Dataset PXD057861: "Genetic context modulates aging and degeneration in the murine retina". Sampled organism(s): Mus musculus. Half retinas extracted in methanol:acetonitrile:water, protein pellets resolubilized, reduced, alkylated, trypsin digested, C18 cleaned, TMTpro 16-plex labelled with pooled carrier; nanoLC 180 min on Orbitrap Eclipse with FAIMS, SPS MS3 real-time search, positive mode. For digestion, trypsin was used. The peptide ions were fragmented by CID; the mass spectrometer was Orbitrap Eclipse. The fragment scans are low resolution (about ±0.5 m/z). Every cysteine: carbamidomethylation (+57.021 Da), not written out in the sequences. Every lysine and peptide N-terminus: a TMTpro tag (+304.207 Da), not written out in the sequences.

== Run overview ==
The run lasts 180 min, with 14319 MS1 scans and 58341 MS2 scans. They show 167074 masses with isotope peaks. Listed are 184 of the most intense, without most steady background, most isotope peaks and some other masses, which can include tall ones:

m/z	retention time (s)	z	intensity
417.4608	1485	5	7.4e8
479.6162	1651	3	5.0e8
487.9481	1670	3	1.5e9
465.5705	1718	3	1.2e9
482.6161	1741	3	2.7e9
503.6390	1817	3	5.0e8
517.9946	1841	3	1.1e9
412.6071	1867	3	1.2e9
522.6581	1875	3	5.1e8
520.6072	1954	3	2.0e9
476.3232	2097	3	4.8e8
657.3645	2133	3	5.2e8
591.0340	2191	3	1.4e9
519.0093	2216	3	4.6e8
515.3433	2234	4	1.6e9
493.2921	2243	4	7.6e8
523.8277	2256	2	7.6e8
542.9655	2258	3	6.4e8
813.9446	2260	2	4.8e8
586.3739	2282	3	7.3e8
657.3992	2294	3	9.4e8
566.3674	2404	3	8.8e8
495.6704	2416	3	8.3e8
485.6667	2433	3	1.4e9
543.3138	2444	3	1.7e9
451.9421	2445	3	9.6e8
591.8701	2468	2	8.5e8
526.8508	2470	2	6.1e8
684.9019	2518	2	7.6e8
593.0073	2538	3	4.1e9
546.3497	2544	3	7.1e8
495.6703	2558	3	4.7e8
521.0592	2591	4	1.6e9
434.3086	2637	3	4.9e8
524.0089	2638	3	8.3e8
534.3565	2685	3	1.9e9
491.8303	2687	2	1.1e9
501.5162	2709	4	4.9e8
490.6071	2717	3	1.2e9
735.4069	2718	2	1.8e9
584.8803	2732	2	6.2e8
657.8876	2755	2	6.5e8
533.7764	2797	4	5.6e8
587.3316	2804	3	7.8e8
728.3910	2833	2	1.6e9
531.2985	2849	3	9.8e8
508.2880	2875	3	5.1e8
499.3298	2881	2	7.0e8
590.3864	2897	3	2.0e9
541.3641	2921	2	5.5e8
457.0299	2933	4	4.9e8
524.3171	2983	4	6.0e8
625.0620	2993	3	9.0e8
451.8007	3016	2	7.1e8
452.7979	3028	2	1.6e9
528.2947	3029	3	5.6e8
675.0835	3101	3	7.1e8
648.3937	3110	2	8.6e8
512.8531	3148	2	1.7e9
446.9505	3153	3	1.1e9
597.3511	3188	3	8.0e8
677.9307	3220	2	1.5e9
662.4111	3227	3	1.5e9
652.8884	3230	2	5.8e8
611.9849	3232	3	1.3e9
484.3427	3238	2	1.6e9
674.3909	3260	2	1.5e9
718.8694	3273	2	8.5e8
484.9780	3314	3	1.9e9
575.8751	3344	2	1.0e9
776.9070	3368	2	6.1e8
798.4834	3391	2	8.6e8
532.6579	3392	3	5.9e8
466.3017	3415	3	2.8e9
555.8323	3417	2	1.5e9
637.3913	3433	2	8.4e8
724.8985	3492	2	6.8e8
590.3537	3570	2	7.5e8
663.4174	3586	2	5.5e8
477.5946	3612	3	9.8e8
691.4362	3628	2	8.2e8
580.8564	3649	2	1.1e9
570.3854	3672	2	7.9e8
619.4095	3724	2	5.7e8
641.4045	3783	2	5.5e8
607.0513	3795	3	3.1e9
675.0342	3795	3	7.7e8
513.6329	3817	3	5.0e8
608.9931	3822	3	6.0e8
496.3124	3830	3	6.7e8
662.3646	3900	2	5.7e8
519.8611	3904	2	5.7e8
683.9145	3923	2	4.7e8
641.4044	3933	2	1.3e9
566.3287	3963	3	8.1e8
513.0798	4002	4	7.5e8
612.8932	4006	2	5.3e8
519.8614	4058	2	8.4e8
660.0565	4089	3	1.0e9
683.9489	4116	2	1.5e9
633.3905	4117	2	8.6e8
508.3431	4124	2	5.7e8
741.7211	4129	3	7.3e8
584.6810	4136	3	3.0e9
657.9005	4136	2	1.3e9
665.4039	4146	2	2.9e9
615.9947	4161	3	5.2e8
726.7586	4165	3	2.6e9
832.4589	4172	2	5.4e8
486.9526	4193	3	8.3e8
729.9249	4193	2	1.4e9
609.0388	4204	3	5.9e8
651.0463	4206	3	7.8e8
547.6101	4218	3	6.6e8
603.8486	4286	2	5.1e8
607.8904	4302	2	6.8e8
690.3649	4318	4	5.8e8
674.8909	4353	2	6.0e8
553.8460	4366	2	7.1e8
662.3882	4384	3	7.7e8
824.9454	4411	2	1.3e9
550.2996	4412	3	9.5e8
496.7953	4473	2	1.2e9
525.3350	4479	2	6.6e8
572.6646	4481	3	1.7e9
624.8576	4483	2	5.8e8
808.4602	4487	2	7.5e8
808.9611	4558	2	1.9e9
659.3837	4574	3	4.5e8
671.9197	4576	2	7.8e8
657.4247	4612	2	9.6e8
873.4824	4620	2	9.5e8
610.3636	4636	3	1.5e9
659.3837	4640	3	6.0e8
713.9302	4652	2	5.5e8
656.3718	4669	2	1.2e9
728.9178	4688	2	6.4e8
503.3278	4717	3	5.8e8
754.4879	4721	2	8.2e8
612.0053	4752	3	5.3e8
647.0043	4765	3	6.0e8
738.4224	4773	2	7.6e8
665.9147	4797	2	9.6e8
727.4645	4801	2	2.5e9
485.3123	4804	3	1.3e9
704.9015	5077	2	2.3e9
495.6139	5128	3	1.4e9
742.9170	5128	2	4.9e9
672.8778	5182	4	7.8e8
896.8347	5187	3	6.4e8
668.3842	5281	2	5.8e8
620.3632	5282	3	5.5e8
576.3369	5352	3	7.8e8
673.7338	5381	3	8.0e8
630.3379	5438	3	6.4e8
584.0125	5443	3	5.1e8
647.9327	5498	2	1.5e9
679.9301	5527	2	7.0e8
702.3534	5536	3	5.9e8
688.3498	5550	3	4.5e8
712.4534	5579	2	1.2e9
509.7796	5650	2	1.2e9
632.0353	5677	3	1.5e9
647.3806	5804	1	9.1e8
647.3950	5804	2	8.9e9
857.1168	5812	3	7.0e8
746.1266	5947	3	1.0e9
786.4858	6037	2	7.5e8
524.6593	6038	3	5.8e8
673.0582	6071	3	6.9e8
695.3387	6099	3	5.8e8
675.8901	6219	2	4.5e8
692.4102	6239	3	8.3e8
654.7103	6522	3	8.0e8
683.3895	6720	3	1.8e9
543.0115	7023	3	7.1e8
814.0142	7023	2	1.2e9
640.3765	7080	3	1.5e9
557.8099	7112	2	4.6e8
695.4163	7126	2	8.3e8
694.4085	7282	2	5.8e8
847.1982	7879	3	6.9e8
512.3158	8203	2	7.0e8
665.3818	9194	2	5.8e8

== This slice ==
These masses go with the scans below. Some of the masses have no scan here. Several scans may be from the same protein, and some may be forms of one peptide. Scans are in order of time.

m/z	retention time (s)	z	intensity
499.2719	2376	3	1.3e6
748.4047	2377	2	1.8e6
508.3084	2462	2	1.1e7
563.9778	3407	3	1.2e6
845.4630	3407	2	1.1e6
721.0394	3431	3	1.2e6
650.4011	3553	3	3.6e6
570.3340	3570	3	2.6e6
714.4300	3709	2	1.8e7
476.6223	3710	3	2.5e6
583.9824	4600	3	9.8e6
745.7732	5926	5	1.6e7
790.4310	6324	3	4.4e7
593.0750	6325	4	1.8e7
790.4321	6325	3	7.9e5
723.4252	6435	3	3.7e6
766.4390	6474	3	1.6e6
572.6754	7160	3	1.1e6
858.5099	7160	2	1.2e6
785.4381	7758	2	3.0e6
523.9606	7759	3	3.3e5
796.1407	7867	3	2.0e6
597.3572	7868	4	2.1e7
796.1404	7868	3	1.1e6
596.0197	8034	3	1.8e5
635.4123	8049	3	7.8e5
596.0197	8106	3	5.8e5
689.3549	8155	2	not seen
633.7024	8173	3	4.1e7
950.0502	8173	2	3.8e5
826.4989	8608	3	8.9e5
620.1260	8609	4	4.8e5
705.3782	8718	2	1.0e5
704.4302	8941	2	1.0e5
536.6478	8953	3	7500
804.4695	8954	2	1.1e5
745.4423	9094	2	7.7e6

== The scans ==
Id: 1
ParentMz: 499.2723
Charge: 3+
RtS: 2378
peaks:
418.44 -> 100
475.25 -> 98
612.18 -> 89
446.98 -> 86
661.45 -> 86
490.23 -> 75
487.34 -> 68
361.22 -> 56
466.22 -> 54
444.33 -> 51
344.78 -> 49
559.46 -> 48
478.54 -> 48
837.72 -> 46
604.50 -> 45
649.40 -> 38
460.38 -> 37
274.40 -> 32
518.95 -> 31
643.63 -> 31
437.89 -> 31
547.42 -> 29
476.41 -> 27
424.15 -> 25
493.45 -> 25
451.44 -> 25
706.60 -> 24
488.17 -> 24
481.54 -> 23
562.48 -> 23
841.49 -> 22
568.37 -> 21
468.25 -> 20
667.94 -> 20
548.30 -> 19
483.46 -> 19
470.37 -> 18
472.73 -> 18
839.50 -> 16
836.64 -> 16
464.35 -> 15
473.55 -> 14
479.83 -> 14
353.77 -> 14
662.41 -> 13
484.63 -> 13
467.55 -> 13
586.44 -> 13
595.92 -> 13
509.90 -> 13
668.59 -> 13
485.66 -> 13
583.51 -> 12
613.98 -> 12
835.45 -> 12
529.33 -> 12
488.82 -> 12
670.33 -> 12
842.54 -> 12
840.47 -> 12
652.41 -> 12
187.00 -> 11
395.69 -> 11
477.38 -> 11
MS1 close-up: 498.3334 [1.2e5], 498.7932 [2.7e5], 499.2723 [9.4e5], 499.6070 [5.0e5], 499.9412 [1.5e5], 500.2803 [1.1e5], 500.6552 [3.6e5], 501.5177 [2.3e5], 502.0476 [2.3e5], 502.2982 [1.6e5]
Proposed sequence: AVSSGEGGSVSVR
Reliability: 0.99
From: G protein-regulated inducer of neurite outgrowth 1 (Gprin1, Q3UNH4)
Identified fragments: y2 at 274.40, y3 at 361.22, y4 at 460.38, y5 at 547.42, y6 at 604.50, y8++ at 395.69, b3 at 562.48, b4 at 649.40, b5 at 706.60, b6 at 835.45, b6++ at 418.44, b7++ at 446.98, b9++ at 518.95, b10++ at 568.37, b11++ at 612.18, b7-H2O++ at 437.89, b10-H2O++ at 559.46, b8++ or b2 at 475.25, y7 or b12++ at 661.45, parent-H2O+++ at 493.45

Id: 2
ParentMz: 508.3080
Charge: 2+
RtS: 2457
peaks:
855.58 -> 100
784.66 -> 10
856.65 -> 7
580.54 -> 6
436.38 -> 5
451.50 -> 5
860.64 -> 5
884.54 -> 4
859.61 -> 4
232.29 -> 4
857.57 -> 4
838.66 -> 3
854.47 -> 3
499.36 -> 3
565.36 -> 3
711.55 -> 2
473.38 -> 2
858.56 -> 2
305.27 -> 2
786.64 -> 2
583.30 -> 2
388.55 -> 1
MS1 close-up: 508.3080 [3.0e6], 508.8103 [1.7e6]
Proposed sequence: unidentified

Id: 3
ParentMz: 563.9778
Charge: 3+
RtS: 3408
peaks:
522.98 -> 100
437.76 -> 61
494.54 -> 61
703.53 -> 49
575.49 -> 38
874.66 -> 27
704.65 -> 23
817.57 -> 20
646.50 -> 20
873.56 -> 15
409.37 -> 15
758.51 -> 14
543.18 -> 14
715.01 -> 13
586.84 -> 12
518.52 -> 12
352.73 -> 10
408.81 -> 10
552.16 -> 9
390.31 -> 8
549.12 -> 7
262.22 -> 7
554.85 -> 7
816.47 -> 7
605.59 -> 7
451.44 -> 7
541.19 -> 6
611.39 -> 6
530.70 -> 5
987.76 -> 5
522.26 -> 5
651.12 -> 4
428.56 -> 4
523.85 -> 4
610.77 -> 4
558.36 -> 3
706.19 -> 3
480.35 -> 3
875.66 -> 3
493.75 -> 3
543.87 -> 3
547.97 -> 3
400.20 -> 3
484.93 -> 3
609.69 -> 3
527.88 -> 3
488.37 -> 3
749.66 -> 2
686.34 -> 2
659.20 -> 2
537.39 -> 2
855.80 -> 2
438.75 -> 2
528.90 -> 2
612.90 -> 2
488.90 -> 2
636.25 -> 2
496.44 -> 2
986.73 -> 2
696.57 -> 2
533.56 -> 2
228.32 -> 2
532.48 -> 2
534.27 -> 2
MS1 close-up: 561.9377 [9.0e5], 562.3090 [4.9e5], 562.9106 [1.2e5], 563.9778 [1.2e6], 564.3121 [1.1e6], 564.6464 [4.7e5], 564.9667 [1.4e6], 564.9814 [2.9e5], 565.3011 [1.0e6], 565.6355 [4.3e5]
Proposed sequence: DGQVIGIGAGQQSR
Reliability: 0.99
From: Bifunctional purine biosynthesis protein ATIC (Atic, Q9CWJ9)
Identified fragments: y2 at 262.22, y3 at 390.31, y4 at 518.52, y5 at 575.49, y6 at 646.50, y7 at 703.53, y8 at 816.47, y8++ at 408.81, y9 at 873.56, y10 at 986.73, y13++ at 636.25, b3 at 605.59, b5 at 817.57, b6 at 874.66, b7 at 987.76, b8++ at 522.98, b10++ at 586.84, b11++ at 651.12, b12++ at 715.01, b13++ at 758.51, b6 13C at 875.66

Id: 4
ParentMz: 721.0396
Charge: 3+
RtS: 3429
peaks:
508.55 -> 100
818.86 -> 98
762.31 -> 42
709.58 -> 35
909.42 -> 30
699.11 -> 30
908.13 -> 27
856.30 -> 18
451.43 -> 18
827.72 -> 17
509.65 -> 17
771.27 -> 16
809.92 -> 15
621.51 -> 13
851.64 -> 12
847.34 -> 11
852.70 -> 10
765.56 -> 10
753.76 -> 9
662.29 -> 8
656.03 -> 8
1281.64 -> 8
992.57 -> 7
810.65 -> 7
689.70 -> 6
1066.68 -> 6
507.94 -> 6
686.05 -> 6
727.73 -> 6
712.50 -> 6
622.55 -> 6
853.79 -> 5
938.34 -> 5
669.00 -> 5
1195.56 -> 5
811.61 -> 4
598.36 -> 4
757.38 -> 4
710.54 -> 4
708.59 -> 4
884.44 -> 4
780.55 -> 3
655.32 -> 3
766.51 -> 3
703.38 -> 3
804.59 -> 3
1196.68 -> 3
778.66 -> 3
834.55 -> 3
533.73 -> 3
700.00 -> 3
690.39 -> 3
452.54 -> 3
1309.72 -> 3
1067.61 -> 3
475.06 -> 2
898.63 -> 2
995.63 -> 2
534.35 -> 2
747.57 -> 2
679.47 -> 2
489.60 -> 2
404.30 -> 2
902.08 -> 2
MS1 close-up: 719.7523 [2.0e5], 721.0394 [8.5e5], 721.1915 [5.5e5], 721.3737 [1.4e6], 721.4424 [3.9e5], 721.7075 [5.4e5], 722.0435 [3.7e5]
Proposed sequence: VDCTASGAENSGSLGK
Reliability: 0.99
From: G protein-regulated inducer of neurite outgrowth 1 (Gprin1, Q3UNH4)
Identified fragments: y1 at 451.43, y2 at 508.55, y3 at 621.51, y4 at 708.59, y5 at 765.56, b1 at 404.30, b3 at 679.47, b4 at 780.55, b5 at 851.64, b7 at 995.63, b8 at 1066.68, b9 at 1195.56, b9++ at 598.36, b10 at 1309.72, b11++ at 699.11, b13++ at 771.27, b14++ at 827.72, b15++ at 856.30, y5-H2O at 747.57, b14-H2O++ at 818.86, b15-H2O++ at 847.34, b13-H2O++ or b4-H2O at 762.31, y1 13C at 452.54, y2 13C at 509.65, y3 13C at 622.55, y5 13C at 766.51, b8 13C at 1067.61, b9 13C at 1196.68

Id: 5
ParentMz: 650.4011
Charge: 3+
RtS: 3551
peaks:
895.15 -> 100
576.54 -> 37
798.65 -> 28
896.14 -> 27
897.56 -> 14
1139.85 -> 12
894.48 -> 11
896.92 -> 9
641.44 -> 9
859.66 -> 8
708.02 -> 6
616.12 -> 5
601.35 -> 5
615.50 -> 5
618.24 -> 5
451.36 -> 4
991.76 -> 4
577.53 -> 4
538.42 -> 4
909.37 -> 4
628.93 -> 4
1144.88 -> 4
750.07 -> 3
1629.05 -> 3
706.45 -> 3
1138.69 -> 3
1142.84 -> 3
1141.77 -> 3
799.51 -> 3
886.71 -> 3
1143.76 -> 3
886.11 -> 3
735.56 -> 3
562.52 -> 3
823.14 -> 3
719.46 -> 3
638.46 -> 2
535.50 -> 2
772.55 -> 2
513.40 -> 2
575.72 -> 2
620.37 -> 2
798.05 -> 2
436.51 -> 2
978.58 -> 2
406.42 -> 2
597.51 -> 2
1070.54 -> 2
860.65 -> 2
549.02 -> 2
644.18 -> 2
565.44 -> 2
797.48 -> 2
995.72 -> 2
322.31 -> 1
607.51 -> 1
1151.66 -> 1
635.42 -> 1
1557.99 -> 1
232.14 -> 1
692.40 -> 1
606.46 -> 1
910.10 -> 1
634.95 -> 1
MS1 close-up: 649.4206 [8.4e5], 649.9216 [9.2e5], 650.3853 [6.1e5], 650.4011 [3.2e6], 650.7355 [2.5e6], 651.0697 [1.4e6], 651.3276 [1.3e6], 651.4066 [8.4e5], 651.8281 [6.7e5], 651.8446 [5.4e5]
Proposed sequence: TEALKPYSK
Reliability: 0.99
From: Glucose-6-phosphate isomerase (Gpi, P06745)
Identified fragments: y1 at 451.36, y2 at 538.42, y4 at 798.65, y7++ at 708.02, y8++ at 772.55, b2 at 535.50, b4 at 719.46, b5++ at 576.54, b7++ at 706.45, b8++ at 750.07, y4 13C at 799.51

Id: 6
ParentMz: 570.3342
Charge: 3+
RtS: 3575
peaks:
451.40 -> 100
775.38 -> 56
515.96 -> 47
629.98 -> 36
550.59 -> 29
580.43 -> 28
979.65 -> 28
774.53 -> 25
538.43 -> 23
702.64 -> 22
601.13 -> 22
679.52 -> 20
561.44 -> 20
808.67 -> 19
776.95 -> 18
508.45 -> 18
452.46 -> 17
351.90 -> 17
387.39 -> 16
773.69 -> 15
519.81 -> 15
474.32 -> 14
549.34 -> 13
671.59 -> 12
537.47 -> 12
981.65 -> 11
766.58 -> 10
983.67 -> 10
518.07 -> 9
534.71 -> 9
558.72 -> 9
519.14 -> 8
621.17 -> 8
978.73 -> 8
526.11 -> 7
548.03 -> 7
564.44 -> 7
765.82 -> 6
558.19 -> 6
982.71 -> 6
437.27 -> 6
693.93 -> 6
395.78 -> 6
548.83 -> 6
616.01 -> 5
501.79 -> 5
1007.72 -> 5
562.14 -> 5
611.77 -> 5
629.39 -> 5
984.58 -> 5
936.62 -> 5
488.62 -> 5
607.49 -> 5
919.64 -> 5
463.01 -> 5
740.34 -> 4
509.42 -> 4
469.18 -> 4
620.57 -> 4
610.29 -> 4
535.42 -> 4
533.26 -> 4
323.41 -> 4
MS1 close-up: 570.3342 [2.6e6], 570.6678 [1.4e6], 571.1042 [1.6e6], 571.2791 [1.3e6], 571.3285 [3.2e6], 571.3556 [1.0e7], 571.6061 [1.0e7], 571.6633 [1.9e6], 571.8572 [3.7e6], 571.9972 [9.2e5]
Proposed sequence: FLHAQEEVK
Reliability: 0.99
From: 26S proteasome regulatory subunit 6B (Psmc4, P54775)
Identified fragments: y2 at 550.59, y3 at 679.52, y4 at 808.67, y5 at 936.62, y5++ at 469.18, y6 at 1007.72, b3 at 702.64, b3++ at 351.90, b4 at 773.69, b4++ at 387.39, b6++ at 515.96, b7++ at 580.43, y5-NH3 at 919.64, a2 at 537.47, y1 or b5++ at 451.40

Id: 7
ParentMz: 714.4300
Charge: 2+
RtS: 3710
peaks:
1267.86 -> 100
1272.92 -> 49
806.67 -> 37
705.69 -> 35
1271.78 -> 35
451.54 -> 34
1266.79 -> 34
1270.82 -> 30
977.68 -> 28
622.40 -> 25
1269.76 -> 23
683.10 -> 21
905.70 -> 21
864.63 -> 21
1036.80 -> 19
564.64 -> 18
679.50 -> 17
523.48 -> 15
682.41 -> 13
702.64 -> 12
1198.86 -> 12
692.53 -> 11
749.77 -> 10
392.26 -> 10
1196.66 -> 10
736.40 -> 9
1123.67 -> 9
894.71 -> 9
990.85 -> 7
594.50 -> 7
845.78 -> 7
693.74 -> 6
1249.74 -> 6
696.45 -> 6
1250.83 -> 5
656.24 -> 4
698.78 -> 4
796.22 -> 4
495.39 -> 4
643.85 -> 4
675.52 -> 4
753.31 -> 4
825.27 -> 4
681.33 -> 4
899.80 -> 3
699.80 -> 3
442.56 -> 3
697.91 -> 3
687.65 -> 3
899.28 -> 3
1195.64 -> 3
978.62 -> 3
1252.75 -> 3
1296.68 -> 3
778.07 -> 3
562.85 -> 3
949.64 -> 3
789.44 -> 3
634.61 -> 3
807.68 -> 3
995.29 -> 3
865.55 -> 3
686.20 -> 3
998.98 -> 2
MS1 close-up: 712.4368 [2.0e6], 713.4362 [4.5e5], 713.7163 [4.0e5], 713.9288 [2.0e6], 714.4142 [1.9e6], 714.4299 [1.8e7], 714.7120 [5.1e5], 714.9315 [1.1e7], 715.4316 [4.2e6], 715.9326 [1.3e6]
Proposed sequence: SMVGGQLK
Reliability: 0.99
From: Complexin-3 (Cplx3, Q8R1B5)
Identified fragments: y1 at 451.54, y2 at 564.64, y3 at 692.53, y4 at 749.77, y5 at 806.67, y6 at 905.70, y7 at 1036.80, b1 at 392.26, b2 at 523.48, b3 at 622.40, b4 at 679.50, b5 at 736.40, b6 at 864.63, b7 at 977.68, y3-NH3 at 675.52, a2 at 495.39, a3 at 594.50, parent-H2O++ at 705.69, y5 13C at 807.68, b6 13C at 865.55, b7 13C at 978.62

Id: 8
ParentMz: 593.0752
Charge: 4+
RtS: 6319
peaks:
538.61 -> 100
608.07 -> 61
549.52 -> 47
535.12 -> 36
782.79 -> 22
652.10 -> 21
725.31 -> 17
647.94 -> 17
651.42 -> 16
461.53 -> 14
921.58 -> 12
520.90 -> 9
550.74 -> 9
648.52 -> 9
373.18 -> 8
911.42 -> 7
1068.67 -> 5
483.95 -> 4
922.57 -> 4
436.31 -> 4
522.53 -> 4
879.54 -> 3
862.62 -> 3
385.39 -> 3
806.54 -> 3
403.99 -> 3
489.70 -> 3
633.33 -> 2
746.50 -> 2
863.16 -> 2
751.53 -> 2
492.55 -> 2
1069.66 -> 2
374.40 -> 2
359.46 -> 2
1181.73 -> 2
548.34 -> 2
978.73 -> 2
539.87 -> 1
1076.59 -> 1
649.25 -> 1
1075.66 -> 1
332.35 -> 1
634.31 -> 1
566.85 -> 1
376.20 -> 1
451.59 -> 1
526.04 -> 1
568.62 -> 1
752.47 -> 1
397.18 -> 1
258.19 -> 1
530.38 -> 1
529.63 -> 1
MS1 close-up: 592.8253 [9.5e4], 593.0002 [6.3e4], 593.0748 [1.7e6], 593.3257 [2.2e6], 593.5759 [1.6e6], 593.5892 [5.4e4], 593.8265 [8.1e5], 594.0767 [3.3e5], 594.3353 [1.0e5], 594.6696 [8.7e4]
Proposed sequence: MIPCDFLIPVQTQHPIR
Reliability: 0.99
From: Glucose-6-phosphate isomerase (Gpi, P06745)
Identified fragments: y3 at 385.39, y4 at 522.53, y6 at 751.53, y7 at 879.54, y9++ at 538.61, y11++ at 651.42, y12++ at 725.31, y12+++ at 483.95, y13++ at 782.79, y15++ at 911.42, y15+++ at 608.07, b1 at 436.31, b2 at 549.52, b4 at 806.54, b5 at 921.58, b5++ at 461.53, b6 at 1068.67, b6++ at 535.12, b7 at 1181.73, b8++ at 647.94, y6 13C at 752.47, b5 13C at 922.57, b6 13C at 1069.66

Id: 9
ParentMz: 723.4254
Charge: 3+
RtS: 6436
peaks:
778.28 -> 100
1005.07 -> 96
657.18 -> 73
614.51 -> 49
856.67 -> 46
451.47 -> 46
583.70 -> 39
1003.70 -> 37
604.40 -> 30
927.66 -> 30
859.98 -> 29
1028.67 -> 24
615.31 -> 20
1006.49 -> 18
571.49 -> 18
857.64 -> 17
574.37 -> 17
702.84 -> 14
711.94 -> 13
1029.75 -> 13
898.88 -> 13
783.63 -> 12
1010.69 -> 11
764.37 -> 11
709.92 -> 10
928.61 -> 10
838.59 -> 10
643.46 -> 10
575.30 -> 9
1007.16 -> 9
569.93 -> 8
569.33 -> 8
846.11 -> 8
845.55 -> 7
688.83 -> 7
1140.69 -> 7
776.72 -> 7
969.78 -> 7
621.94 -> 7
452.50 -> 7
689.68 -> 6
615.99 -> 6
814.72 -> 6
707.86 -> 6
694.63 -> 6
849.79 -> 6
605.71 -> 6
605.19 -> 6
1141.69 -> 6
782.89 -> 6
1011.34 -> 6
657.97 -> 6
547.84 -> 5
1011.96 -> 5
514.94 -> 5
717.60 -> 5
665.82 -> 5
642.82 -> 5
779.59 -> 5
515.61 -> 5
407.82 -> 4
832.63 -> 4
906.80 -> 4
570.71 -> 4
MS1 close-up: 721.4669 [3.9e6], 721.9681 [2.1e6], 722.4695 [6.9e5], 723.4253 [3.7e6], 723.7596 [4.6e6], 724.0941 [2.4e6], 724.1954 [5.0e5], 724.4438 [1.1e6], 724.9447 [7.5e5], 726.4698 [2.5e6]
Proposed sequence: AVELPLTHFELYK
Reliability: 0.99
From: 26S proteasome regulatory subunit 6B (Psmc4, P54775)
Identified fragments: y1 at 451.47, y2 at 614.51, y4 at 856.67, y5 at 1003.70, y6 at 1140.69, b3 at 604.40, b5 at 814.72, b6 at 927.66, b7 at 1028.67, b7++ at 514.94, b8++ at 583.70, b9++ at 657.18, b11++ at 778.28, b7-H2O at 1010.69, b8-H2O++ at 574.37, y4-H2O or y11-H2O++ at 838.59, y1 13C at 452.50, y2 13C at 615.31, y4 13C at 857.64, b6 13C at 928.61, b7 13C at 1029.75, y6 13C at 1141.69

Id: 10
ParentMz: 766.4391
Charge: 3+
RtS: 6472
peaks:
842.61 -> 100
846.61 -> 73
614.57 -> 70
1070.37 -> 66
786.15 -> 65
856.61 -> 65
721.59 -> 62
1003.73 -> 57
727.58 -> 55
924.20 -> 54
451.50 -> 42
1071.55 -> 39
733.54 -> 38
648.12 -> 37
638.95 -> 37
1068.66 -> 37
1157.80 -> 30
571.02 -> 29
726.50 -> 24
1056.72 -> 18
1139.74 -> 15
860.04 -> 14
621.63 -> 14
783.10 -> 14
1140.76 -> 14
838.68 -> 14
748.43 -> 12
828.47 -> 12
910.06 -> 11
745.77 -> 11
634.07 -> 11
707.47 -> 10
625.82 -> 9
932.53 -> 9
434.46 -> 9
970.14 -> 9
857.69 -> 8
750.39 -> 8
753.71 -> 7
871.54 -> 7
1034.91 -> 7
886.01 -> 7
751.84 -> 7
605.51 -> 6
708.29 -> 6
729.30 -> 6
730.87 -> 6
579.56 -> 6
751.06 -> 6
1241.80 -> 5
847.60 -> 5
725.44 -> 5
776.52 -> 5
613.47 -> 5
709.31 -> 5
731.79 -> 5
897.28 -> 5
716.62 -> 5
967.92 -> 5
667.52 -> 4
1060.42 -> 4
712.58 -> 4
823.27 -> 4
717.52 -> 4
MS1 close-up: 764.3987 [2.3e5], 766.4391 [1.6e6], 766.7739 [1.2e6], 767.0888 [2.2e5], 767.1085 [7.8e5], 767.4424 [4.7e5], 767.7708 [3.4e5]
Relative to scan 9, the neutral mass is about 129.04 Da heavier. The peaks in common include scan 9's y1, y2, y4, y5 and y6. Shifted by that mass, divided by the ion's charge: scan 9's b3 to 733.54 (b4 here), b6 to 1056.72 (b7 here), b7 to 1157.80 (b8 here), b7++ to 579.56 (b8++ here), b8++ to 648.12 (b9++ here).
Proposed sequence: EAVELPLTHFELYK
Reliability: 0.99
From: 26S proteasome regulatory subunit 6B (Psmc4, P54775)
Identified fragments: y1 at 451.50, y2 at 614.57, y3 at 727.58, y4 at 856.61, y5 at 1003.73, y6 at 1140.76, y7 at 1241.80, y7++ at 621.63, y9++ at 726.50, y10++ at 783.10, y12++ at 897.28, y13++ at 932.53, b4 at 733.54, b5 at 846.61, b7 at 1056.72, b8 at 1157.80, b8++ at 579.56, b9++ at 648.12, b10++ at 721.59, b11++ at 786.15, b12++ at 842.61, b13++ at 924.20, b8-H2O at 1139.74, b9-H2O++ at 638.95, b10-H2O++ at 712.58, b1 or y1-NH3 at 434.46, y11-H2O++ or y4-H2O at 838.68, y4 13C at 857.69

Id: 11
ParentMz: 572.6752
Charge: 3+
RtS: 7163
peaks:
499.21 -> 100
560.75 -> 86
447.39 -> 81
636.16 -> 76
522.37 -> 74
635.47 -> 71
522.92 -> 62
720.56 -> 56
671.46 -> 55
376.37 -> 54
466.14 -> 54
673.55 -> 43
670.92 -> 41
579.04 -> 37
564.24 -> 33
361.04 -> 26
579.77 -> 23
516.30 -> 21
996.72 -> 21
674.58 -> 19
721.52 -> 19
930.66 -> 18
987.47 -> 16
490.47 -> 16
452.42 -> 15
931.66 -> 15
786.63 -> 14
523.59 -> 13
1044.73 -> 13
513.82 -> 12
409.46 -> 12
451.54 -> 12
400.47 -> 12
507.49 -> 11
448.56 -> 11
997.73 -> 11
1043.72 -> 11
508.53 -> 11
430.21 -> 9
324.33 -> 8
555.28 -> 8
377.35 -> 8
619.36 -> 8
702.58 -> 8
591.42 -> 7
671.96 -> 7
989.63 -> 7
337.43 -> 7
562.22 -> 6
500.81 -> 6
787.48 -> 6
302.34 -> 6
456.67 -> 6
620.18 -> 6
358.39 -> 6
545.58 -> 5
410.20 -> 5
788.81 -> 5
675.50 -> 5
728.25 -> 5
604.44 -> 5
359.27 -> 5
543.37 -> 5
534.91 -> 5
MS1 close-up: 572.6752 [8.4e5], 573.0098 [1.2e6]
Proposed sequence: QWTPLIILANSR
Reliability: 0.99
From: Diacylglycerol kinase epsilon (Dgke, Q9R1C6)
Identified fragments: y3 at 376.37, y4 at 447.39, y6 at 673.55, y6++ at 337.43, y7 at 786.63, y9 at 996.72, y9++ at 499.21, b2 at 619.36, b3 at 720.56, b3++ at 361.04, b5 at 930.66, b6 at 1043.72, b6++ at 522.37, b7++ at 579.04, b8++ at 635.47, b9++ at 670.92, b10++ at 728.25, y3-H2O at 358.39, y5-NH3 at 543.37, b3-H2O at 702.58, a2 at 591.42, y3 13C at 377.35, y4 13C at 448.56, y6 13C at 674.58, b3 13C at 721.52, y7 13C at 787.48, y9 13C at 997.73

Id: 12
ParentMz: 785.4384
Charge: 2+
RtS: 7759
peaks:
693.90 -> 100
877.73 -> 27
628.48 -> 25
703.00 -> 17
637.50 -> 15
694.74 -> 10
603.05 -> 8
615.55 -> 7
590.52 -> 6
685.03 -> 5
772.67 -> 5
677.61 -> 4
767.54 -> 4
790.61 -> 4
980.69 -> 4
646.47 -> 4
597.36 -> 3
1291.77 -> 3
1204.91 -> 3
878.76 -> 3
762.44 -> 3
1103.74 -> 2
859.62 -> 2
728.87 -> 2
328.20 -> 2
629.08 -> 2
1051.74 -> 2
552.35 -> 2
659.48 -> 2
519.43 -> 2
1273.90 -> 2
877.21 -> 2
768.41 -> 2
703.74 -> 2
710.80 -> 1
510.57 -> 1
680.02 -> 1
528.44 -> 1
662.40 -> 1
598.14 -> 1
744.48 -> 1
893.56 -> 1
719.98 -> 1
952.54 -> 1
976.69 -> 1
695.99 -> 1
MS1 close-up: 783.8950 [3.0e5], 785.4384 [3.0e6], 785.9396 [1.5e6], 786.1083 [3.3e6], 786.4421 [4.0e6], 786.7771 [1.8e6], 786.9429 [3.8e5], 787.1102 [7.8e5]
Proposed sequence: TLASLSPETSLF
Reliability: 0.99
From: Glucose-6-phosphate isomerase (Gpi, P06745)
Identified fragments: y9 at 980.69, y10 at 1051.74, b3 at 590.52, b4 at 677.61, b5 at 790.61, b6 at 877.73, b8 at 1103.74, b9 at 1204.91, b10 at 1291.77, y7-H2O at 762.44, b5-H2O at 772.67, b6-H2O at 859.62, b6 13C at 878.76

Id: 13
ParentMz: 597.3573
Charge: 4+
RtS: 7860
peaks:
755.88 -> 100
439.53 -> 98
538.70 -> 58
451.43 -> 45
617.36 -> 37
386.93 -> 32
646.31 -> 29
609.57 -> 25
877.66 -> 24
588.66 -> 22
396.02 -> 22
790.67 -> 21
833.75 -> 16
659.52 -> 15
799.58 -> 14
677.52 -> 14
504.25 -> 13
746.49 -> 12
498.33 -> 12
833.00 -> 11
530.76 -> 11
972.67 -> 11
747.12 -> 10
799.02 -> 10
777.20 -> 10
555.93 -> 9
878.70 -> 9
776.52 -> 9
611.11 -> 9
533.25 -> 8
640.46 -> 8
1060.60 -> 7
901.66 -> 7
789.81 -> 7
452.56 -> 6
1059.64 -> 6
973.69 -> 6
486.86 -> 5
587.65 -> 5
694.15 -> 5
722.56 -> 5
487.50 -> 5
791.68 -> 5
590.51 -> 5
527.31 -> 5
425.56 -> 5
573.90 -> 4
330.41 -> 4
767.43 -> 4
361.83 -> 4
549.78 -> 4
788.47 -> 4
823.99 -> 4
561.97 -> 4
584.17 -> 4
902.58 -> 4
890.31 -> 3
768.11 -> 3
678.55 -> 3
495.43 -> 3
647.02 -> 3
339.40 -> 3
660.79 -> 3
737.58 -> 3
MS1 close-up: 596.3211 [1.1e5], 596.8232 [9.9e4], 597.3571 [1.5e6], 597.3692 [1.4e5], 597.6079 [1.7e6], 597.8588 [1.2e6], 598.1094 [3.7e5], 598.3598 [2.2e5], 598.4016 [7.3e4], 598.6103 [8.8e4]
Relative to scan 12, the neutral mass is about 816.54 Da heavier. Recurring here: scan 12's b3, b4, b5 and b6.
Proposed sequence: TLASLSPETSLFIIASK
Reliability: 0.99
From: Glucose-6-phosphate isomerase (Gpi, P06745)
Identified fragments: y1 at 451.43, y2 at 538.70, y3 at 609.57, y4 at 722.56, y4++ at 361.83, y11++ at 755.88, y12++ at 799.02, b3 at 590.51, b4 at 677.52, b5 at 790.67, b5++ at 396.02, b6 at 877.66, b6++ at 439.53, b12++ at 776.52, b13++ at 833.00, b4-H2O at 659.52, y1 13C at 452.56, b4 13C at 678.55, b5 13C at 791.68, b6 13C at 878.70

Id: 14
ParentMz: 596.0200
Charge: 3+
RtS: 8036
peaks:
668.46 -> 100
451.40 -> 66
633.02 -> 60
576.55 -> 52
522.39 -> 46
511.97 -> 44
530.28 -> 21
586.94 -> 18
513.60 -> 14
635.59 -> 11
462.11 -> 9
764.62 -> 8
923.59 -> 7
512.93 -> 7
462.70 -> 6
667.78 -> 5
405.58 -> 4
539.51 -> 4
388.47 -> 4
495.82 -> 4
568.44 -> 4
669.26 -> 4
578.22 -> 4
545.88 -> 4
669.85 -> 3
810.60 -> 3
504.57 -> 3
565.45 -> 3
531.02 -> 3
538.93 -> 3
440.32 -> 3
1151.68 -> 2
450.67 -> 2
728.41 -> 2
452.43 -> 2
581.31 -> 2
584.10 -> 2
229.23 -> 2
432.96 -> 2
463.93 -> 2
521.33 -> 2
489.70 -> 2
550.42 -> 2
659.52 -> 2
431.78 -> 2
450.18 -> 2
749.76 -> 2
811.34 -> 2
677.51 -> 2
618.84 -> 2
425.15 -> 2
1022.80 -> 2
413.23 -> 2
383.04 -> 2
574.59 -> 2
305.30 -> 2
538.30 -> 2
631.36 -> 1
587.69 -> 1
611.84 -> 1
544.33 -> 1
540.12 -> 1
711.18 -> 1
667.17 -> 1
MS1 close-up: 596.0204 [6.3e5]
Proposed sequence: VMQM[Oxidation]LVELAK
Reliability: 0.50
Also possible: VM[Oxidation]QMLVELAK, probability 0.50
These differ only in where the modification sits.
From: Glucose-6-phosphate isomerase (Gpi, P06745)
Identified fragments for the leading candidate: y1 at 451.40, y2 at 522.39, y3 at 635.59, y4 at 764.62, b4 at 810.60, b5 at 923.59, b5++ at 462.11, b6++ at 511.97, b7 at 1151.68, b7++ at 576.55, b8++ at 633.02, b9++ at 668.46, y1 13C at 452.43

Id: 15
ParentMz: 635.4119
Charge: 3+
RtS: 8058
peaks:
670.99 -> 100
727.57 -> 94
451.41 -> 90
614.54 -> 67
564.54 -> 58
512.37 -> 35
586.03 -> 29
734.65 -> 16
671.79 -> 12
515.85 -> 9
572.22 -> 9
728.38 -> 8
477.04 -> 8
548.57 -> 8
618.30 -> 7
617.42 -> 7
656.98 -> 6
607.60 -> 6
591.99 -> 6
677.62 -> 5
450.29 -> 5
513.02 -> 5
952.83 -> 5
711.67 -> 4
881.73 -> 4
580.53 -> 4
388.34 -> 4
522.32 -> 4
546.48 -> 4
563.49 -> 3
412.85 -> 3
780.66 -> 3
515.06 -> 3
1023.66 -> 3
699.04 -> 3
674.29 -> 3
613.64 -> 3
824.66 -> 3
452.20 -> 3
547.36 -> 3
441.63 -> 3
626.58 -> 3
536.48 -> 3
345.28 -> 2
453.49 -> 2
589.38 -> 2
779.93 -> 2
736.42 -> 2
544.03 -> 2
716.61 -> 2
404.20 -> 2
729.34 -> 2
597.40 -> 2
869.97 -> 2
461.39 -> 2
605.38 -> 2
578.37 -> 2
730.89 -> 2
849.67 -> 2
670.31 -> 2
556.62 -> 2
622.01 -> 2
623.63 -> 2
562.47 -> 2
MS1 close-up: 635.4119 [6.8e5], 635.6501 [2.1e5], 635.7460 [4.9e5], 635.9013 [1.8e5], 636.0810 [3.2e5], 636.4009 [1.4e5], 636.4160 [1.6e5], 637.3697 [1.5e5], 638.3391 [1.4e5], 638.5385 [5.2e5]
Proposed sequence: PIPVIQAFGILK
Reliability: 0.99
From: Fumarate hydratase, mitochondrial (Fh, P97807)
Identified fragments: y1 at 451.41, y2 at 564.54, y3 at 677.62, y4 at 734.65, y5 at 881.73, b4 at 711.67, b5 at 824.66, b7++ at 512.37, b8++ at 586.03, b9++ at 614.54, b10++ at 670.99, b11++ at 727.57, y2-H2O at 546.48, y4-H2O at 716.61, y6++ or b6++ at 477.04

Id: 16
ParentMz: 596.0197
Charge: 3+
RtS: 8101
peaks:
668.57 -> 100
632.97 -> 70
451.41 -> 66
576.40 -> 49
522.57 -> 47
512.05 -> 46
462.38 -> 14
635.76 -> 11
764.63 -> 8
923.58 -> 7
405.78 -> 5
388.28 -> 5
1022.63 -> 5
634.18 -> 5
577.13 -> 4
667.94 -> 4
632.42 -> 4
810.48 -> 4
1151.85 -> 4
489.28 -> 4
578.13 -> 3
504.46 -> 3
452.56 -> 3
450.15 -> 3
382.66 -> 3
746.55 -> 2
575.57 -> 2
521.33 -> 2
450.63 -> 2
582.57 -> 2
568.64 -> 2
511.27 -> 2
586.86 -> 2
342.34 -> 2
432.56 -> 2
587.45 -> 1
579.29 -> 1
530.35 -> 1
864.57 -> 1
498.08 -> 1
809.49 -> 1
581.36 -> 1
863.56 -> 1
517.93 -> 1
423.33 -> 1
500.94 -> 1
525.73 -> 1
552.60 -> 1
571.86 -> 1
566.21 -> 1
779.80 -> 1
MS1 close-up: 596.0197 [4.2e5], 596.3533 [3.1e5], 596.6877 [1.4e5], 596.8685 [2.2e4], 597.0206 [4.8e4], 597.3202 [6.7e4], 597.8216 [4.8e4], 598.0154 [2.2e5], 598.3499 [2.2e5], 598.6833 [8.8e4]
Proposed sequence: VM[Oxidation]QMLVELAK
Reliability: 0.50
Also possible: VMQM[Oxidation]LVELAK, probability 0.45
These differ only in where the modification sits.
From: Glucose-6-phosphate isomerase (Gpi, P06745)
Identified fragments for the leading candidate: y1 at 451.41, y2 at 522.57, y3 at 635.76, y4 at 764.63, b4 at 810.48, b4++ at 405.78, b5 at 923.58, b5++ at 462.38, b6 at 1022.63, b6++ at 512.05, b7 at 1151.85, b7++ at 576.40, b8++ at 632.97, b9++ at 668.57, y2-H2O at 504.46, y4-H2O at 746.55, y1 13C at 452.56

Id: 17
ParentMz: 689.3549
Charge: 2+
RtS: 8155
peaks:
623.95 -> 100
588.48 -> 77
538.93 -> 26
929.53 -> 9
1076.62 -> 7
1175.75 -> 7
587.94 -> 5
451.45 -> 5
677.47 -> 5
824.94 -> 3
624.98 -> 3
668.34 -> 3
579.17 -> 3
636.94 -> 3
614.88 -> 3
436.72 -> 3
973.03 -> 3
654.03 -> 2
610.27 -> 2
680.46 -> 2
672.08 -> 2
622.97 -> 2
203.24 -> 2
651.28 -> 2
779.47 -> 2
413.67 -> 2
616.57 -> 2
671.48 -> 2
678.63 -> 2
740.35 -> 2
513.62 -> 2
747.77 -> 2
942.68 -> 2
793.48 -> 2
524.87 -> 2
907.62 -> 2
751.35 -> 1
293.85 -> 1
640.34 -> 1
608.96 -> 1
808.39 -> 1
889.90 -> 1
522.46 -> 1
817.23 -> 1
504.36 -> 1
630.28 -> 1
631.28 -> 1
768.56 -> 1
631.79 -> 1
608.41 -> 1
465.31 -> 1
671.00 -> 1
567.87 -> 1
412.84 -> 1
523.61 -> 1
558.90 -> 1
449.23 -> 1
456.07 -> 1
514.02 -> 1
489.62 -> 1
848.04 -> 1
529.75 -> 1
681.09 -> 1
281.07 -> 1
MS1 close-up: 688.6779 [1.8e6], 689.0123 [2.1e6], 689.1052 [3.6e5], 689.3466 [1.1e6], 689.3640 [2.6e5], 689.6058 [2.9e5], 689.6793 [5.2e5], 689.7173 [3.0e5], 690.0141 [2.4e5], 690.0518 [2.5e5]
Proposed sequence: MSSFGDFVAL
Reliability: 0.80
From: Bifunctional purine biosynthesis protein ATIC (Atic, Q9CWJ9), if the peptide is right
Identified fragments: y2 at 203.24, b3 at 610.27, b6 at 929.53, b7 at 1076.62, b7++ at 538.93, b8 at 1175.75, parent-H2O++ at 680.46

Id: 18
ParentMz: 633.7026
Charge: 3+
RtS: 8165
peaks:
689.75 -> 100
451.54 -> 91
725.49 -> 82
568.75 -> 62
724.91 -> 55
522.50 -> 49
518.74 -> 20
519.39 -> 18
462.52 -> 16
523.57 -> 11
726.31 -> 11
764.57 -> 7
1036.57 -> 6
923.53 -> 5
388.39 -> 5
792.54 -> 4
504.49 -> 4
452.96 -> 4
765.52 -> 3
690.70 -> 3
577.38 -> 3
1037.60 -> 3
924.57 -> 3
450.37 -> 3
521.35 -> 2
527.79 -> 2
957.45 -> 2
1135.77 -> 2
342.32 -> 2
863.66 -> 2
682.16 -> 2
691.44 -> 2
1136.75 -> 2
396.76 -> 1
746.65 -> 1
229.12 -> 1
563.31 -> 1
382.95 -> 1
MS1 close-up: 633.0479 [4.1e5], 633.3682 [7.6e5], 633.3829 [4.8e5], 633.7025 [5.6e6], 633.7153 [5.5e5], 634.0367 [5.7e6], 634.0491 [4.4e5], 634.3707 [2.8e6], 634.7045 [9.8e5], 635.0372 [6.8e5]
Proposed sequence: EVMQMLVELAK
Reliability: 0.99
From: Glucose-6-phosphate isomerase (Gpi, P06745)
Identified fragments: y1 at 451.54, y2 at 522.50, y4 at 764.57, y5 at 863.66, b4 at 792.54, b5 at 923.53, b5++ at 462.52, b6 at 1036.57, b6++ at 518.74, b7 at 1135.77, b7++ at 568.75, b9++ at 689.75, b10++ at 724.91, y2-H2O at 504.49, y2 13C at 523.57, y4 13C at 765.52, b5 13C at 924.57, b6 13C at 1037.60, b7 13C at 1136.75

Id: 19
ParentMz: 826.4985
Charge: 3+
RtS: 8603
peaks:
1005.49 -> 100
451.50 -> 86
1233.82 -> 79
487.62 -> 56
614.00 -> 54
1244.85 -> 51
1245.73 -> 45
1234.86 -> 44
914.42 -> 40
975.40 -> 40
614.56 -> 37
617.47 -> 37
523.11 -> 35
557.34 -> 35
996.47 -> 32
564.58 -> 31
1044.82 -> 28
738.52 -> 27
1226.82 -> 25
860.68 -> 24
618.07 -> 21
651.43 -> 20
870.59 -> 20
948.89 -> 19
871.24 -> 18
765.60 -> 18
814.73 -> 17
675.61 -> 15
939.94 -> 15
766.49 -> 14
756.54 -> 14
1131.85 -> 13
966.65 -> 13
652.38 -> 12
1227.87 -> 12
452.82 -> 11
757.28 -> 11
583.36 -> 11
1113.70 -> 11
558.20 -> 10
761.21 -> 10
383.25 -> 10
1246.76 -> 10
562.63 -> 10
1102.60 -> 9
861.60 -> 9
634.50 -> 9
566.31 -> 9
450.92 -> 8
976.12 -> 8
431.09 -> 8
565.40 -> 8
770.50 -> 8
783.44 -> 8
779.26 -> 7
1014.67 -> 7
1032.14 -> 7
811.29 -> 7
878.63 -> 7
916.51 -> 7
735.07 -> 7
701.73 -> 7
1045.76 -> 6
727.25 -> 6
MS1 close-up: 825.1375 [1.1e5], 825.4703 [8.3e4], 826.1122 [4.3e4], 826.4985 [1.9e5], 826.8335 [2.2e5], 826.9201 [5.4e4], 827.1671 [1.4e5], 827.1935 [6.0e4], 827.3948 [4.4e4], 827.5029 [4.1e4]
Proposed sequence: ASVLGQLASLPGLDLSSLK
Reliability: 0.99
From: Complexin-3 (Cplx3, Q8R1B5)
Identified fragments: y1 at 451.50, y2 at 564.58, y3 at 651.43, y4 at 738.52, y6 at 966.65, y9 at 1233.82, y9++ at 617.47, b3 at 562.63, b4 at 675.61, b6 at 860.68, b8 at 1044.82, b9 at 1131.85, b9++ at 566.31, b10 at 1244.85, b13++ at 756.54, b15++ at 870.59, b16++ at 914.42, y3-NH3 at 634.50, b10-H2O at 1226.82, b10-H2O++ at 614.00, b18-H2O++ at 1005.49, y2 13C at 565.40, b6 13C at 861.60, b8 13C at 1045.76, b10-H2O 13C at 1227.87, y9 13C at 1234.86, b10 13C at 1245.73

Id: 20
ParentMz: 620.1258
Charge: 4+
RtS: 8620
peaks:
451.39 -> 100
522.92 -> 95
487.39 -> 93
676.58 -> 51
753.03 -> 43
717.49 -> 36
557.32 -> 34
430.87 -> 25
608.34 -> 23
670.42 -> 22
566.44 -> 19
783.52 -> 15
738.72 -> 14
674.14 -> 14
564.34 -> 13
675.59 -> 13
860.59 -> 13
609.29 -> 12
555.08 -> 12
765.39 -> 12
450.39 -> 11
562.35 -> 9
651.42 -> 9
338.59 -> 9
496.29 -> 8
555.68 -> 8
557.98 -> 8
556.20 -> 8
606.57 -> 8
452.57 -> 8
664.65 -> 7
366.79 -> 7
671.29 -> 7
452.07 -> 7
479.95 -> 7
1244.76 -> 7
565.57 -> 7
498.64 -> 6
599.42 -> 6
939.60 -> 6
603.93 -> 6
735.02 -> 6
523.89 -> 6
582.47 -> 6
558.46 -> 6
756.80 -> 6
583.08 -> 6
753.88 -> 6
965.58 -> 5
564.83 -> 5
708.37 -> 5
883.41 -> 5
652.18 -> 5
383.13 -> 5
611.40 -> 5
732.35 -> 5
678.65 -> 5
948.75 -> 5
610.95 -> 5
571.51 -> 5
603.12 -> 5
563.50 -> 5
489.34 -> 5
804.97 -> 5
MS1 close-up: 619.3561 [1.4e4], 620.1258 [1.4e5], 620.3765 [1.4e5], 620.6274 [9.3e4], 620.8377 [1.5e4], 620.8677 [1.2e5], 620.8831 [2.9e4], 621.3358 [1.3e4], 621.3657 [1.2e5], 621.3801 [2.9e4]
Same neutral mass as scan 19, at another charge and at about the same time. Recurring here: that scan's b4, b6, b9++, b10, y1, y2, y3 and y4.
Proposed sequence: ASVLGQLASLPGLDLSSLK
Reliability: 0.99
From: Complexin-3 (Cplx3, Q8R1B5)
Identified fragments: y1 at 451.39, y2 at 564.34, y3 at 651.42, y4 at 738.72, y10++ at 674.14, y11++ at 717.49, y12++ at 753.03, b3 at 562.35, b4 at 675.59, b6 at 860.59, b6++ at 430.87, b7++ at 487.39, b8++ at 522.92, b9++ at 566.44, b10 at 1244.76, y9-H2O++ at 608.34, b9-H2O++ at 557.32

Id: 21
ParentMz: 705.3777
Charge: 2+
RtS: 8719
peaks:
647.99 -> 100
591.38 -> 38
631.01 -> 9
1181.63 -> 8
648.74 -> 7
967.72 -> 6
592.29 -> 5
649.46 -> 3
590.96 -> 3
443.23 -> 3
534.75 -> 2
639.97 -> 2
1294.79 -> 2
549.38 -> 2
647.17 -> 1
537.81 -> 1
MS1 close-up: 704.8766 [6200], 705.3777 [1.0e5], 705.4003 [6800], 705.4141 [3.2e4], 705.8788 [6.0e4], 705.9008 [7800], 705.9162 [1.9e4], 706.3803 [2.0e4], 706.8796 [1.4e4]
Proposed sequence: MIPCDFLIP
Reliability: 0.90
From: Glucose-6-phosphate isomerase (Gpi, P06745)
Identified fragments: b2 at 549.38, b7 at 1181.63, b8 at 1294.79

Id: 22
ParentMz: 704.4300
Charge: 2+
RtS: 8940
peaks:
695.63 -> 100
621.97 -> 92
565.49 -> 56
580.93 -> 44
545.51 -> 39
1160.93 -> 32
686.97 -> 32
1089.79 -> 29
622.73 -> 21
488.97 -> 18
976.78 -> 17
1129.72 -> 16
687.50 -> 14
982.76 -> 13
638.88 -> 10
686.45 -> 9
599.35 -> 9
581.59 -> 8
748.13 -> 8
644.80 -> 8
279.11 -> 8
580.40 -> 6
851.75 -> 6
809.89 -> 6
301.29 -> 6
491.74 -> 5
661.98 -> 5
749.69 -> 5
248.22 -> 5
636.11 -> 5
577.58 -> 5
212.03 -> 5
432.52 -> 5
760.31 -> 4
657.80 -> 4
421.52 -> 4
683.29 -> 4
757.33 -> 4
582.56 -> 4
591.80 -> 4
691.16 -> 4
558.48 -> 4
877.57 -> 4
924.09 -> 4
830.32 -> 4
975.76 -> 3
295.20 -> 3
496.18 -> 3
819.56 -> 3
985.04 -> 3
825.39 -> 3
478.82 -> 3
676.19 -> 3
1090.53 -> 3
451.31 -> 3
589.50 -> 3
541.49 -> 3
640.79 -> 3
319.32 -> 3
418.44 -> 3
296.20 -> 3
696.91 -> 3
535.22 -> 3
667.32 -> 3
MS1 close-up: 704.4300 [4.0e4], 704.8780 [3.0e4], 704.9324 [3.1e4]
Proposed sequence: ILLANFLAQT
Reliability: 0.99
From: Glucose-6-phosphate isomerase (Gpi, P06745)
Identified fragments: y2 at 248.22, y3 at 319.32, y4 at 432.52, y8 at 877.57, b1 at 418.44, b3 at 644.80, b6 at 976.78, b7 at 1089.79, b8 at 1160.93, y3-H2O at 301.29, a4 at 687.50, parent-H2O++ at 695.63

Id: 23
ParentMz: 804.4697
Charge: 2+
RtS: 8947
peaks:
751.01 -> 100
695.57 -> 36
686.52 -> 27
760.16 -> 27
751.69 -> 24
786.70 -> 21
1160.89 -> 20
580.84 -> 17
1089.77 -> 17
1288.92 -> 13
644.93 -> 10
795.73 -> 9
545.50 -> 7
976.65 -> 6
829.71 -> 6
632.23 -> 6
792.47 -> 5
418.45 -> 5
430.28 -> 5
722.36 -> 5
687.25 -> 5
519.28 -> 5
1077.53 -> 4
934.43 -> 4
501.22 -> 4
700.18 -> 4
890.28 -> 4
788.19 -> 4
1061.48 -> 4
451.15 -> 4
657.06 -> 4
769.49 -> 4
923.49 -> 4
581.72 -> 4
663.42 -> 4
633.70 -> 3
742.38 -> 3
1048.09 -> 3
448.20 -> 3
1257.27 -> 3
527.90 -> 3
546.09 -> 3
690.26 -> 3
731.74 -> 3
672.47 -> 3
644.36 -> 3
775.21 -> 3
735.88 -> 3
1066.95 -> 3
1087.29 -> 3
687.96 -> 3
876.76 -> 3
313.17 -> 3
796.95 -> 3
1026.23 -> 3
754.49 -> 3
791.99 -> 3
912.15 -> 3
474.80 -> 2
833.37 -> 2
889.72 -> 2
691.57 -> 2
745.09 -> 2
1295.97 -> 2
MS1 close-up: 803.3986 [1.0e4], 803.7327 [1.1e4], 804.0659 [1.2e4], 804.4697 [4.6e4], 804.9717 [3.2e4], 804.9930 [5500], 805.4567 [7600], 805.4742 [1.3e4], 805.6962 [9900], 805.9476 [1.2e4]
Against scan 22, this peptide measures about 200.08 Da heavier. Recurring here: that scan's b1, b6, b7 and b8. Moved by the same mass: that scan's y2 to 448.20 (y4 here), y3 to 519.28 (y5 here), y8 to 1077.53 (y10 here).
Proposed sequence: ILLANFLAQTEA
Reliability: 0.99
From: Glucose-6-phosphate isomerase (Gpi, P06745)
Identified fragments: y4 at 448.20, y5 at 519.28, y10 at 1077.53, b1 at 418.45, b5 at 829.71, b6 at 976.65, b7 at 1089.77, b8 at 1160.89, b9 at 1288.92, y4-H2O at 430.28, parent-H2O++ at 795.73

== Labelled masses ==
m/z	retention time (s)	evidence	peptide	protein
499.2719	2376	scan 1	AVSSGEGGSVSVR	Gprin1
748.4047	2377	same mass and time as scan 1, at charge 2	AVSSGEGGSVSVR	Gprin1
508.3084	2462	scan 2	unknown	-
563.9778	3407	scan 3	DGQVIGIGAGQQSR	Atic
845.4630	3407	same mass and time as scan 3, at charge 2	DGQVIGIGAGQQSR	Atic
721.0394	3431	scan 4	VDCTASGAENSGSLGK	Gprin1
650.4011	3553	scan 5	TEALKPYSK	Gpi
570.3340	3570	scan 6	FLHAQEEVK	Psmc4
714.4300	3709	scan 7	SMVGGQLK	Cplx3
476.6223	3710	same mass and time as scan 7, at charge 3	SMVGGQLK	Cplx3
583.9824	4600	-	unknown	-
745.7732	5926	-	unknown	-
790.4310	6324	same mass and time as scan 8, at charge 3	MIPCDFLIPVQTQHPIR	Gpi
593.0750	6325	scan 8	MIPCDFLIPVQTQHPIR	Gpi
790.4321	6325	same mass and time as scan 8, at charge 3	MIPCDFLIPVQTQHPIR	Gpi
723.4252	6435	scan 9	AVELPLTHFELYK	Psmc4
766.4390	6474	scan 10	EAVELPLTHFELYK	Psmc4
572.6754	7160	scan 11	QWTPLIILANSR	Dgke
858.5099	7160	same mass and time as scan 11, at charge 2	QWTPLIILANSR	Dgke
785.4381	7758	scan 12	TLASLSPETSLF	Gpi
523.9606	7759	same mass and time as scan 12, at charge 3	TLASLSPETSLF	Gpi
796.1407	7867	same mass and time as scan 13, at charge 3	TLASLSPETSLFIIASK	Gpi
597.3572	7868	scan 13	TLASLSPETSLFIIASK	Gpi
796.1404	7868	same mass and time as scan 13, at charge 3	TLASLSPETSLFIIASK	Gpi
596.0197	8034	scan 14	VMQM[Oxidation]LVELAK (site uncertain)	Gpi
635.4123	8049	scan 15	PIPVIQAFGILK	Fh
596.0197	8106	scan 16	VM[Oxidation]QMLVELAK (site uncertain)	Gpi
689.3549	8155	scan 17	MSSFGDFVAL (uncertain)	Atic, if the peptide is right
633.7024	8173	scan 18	EVMQMLVELAK	Gpi
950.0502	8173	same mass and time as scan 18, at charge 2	EVMQMLVELAK	Gpi
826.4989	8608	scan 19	ASVLGQLASLPGLDLSSLK	Cplx3
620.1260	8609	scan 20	ASVLGQLASLPGLDLSSLK	Cplx3
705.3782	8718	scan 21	MIPCDFLIP	Gpi
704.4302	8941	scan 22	ILLANFLAQT	Gpi
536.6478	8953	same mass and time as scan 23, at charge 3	ILLANFLAQTEA	Gpi
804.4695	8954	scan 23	ILLANFLAQTEA	Gpi
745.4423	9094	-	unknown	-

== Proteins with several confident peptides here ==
- Scans 1 and 4: 2 peptides of G protein-regulated inducer of neurite outgrowth 1 (Gprin1, Q3UNH4). These scans cover residues 154-169 and 313-325 of its 932 residues.
- Scans 5, 8, 12, 13, 14, 16, 18, 21, 22 and 23: 9 peptides of Glucose-6-phosphate isomerase (Gpi, P06745). These scans cover residues 63-73, 168-176, 195-211, 401-417 and 424-435 of its 558 residues.
- Scans 6, 9 and 10: 3 peptides of 26S proteasome regulatory subunit 6B (Psmc4, P54775). These scans cover residues 72-80 and 179-192 of its 418 residues.
- Scans 7, 19 and 20: 2 peptides of Complexin-3 (Cplx3, Q8R1B5). These scans cover residues 7-14 and 120-138 of its 158 residues.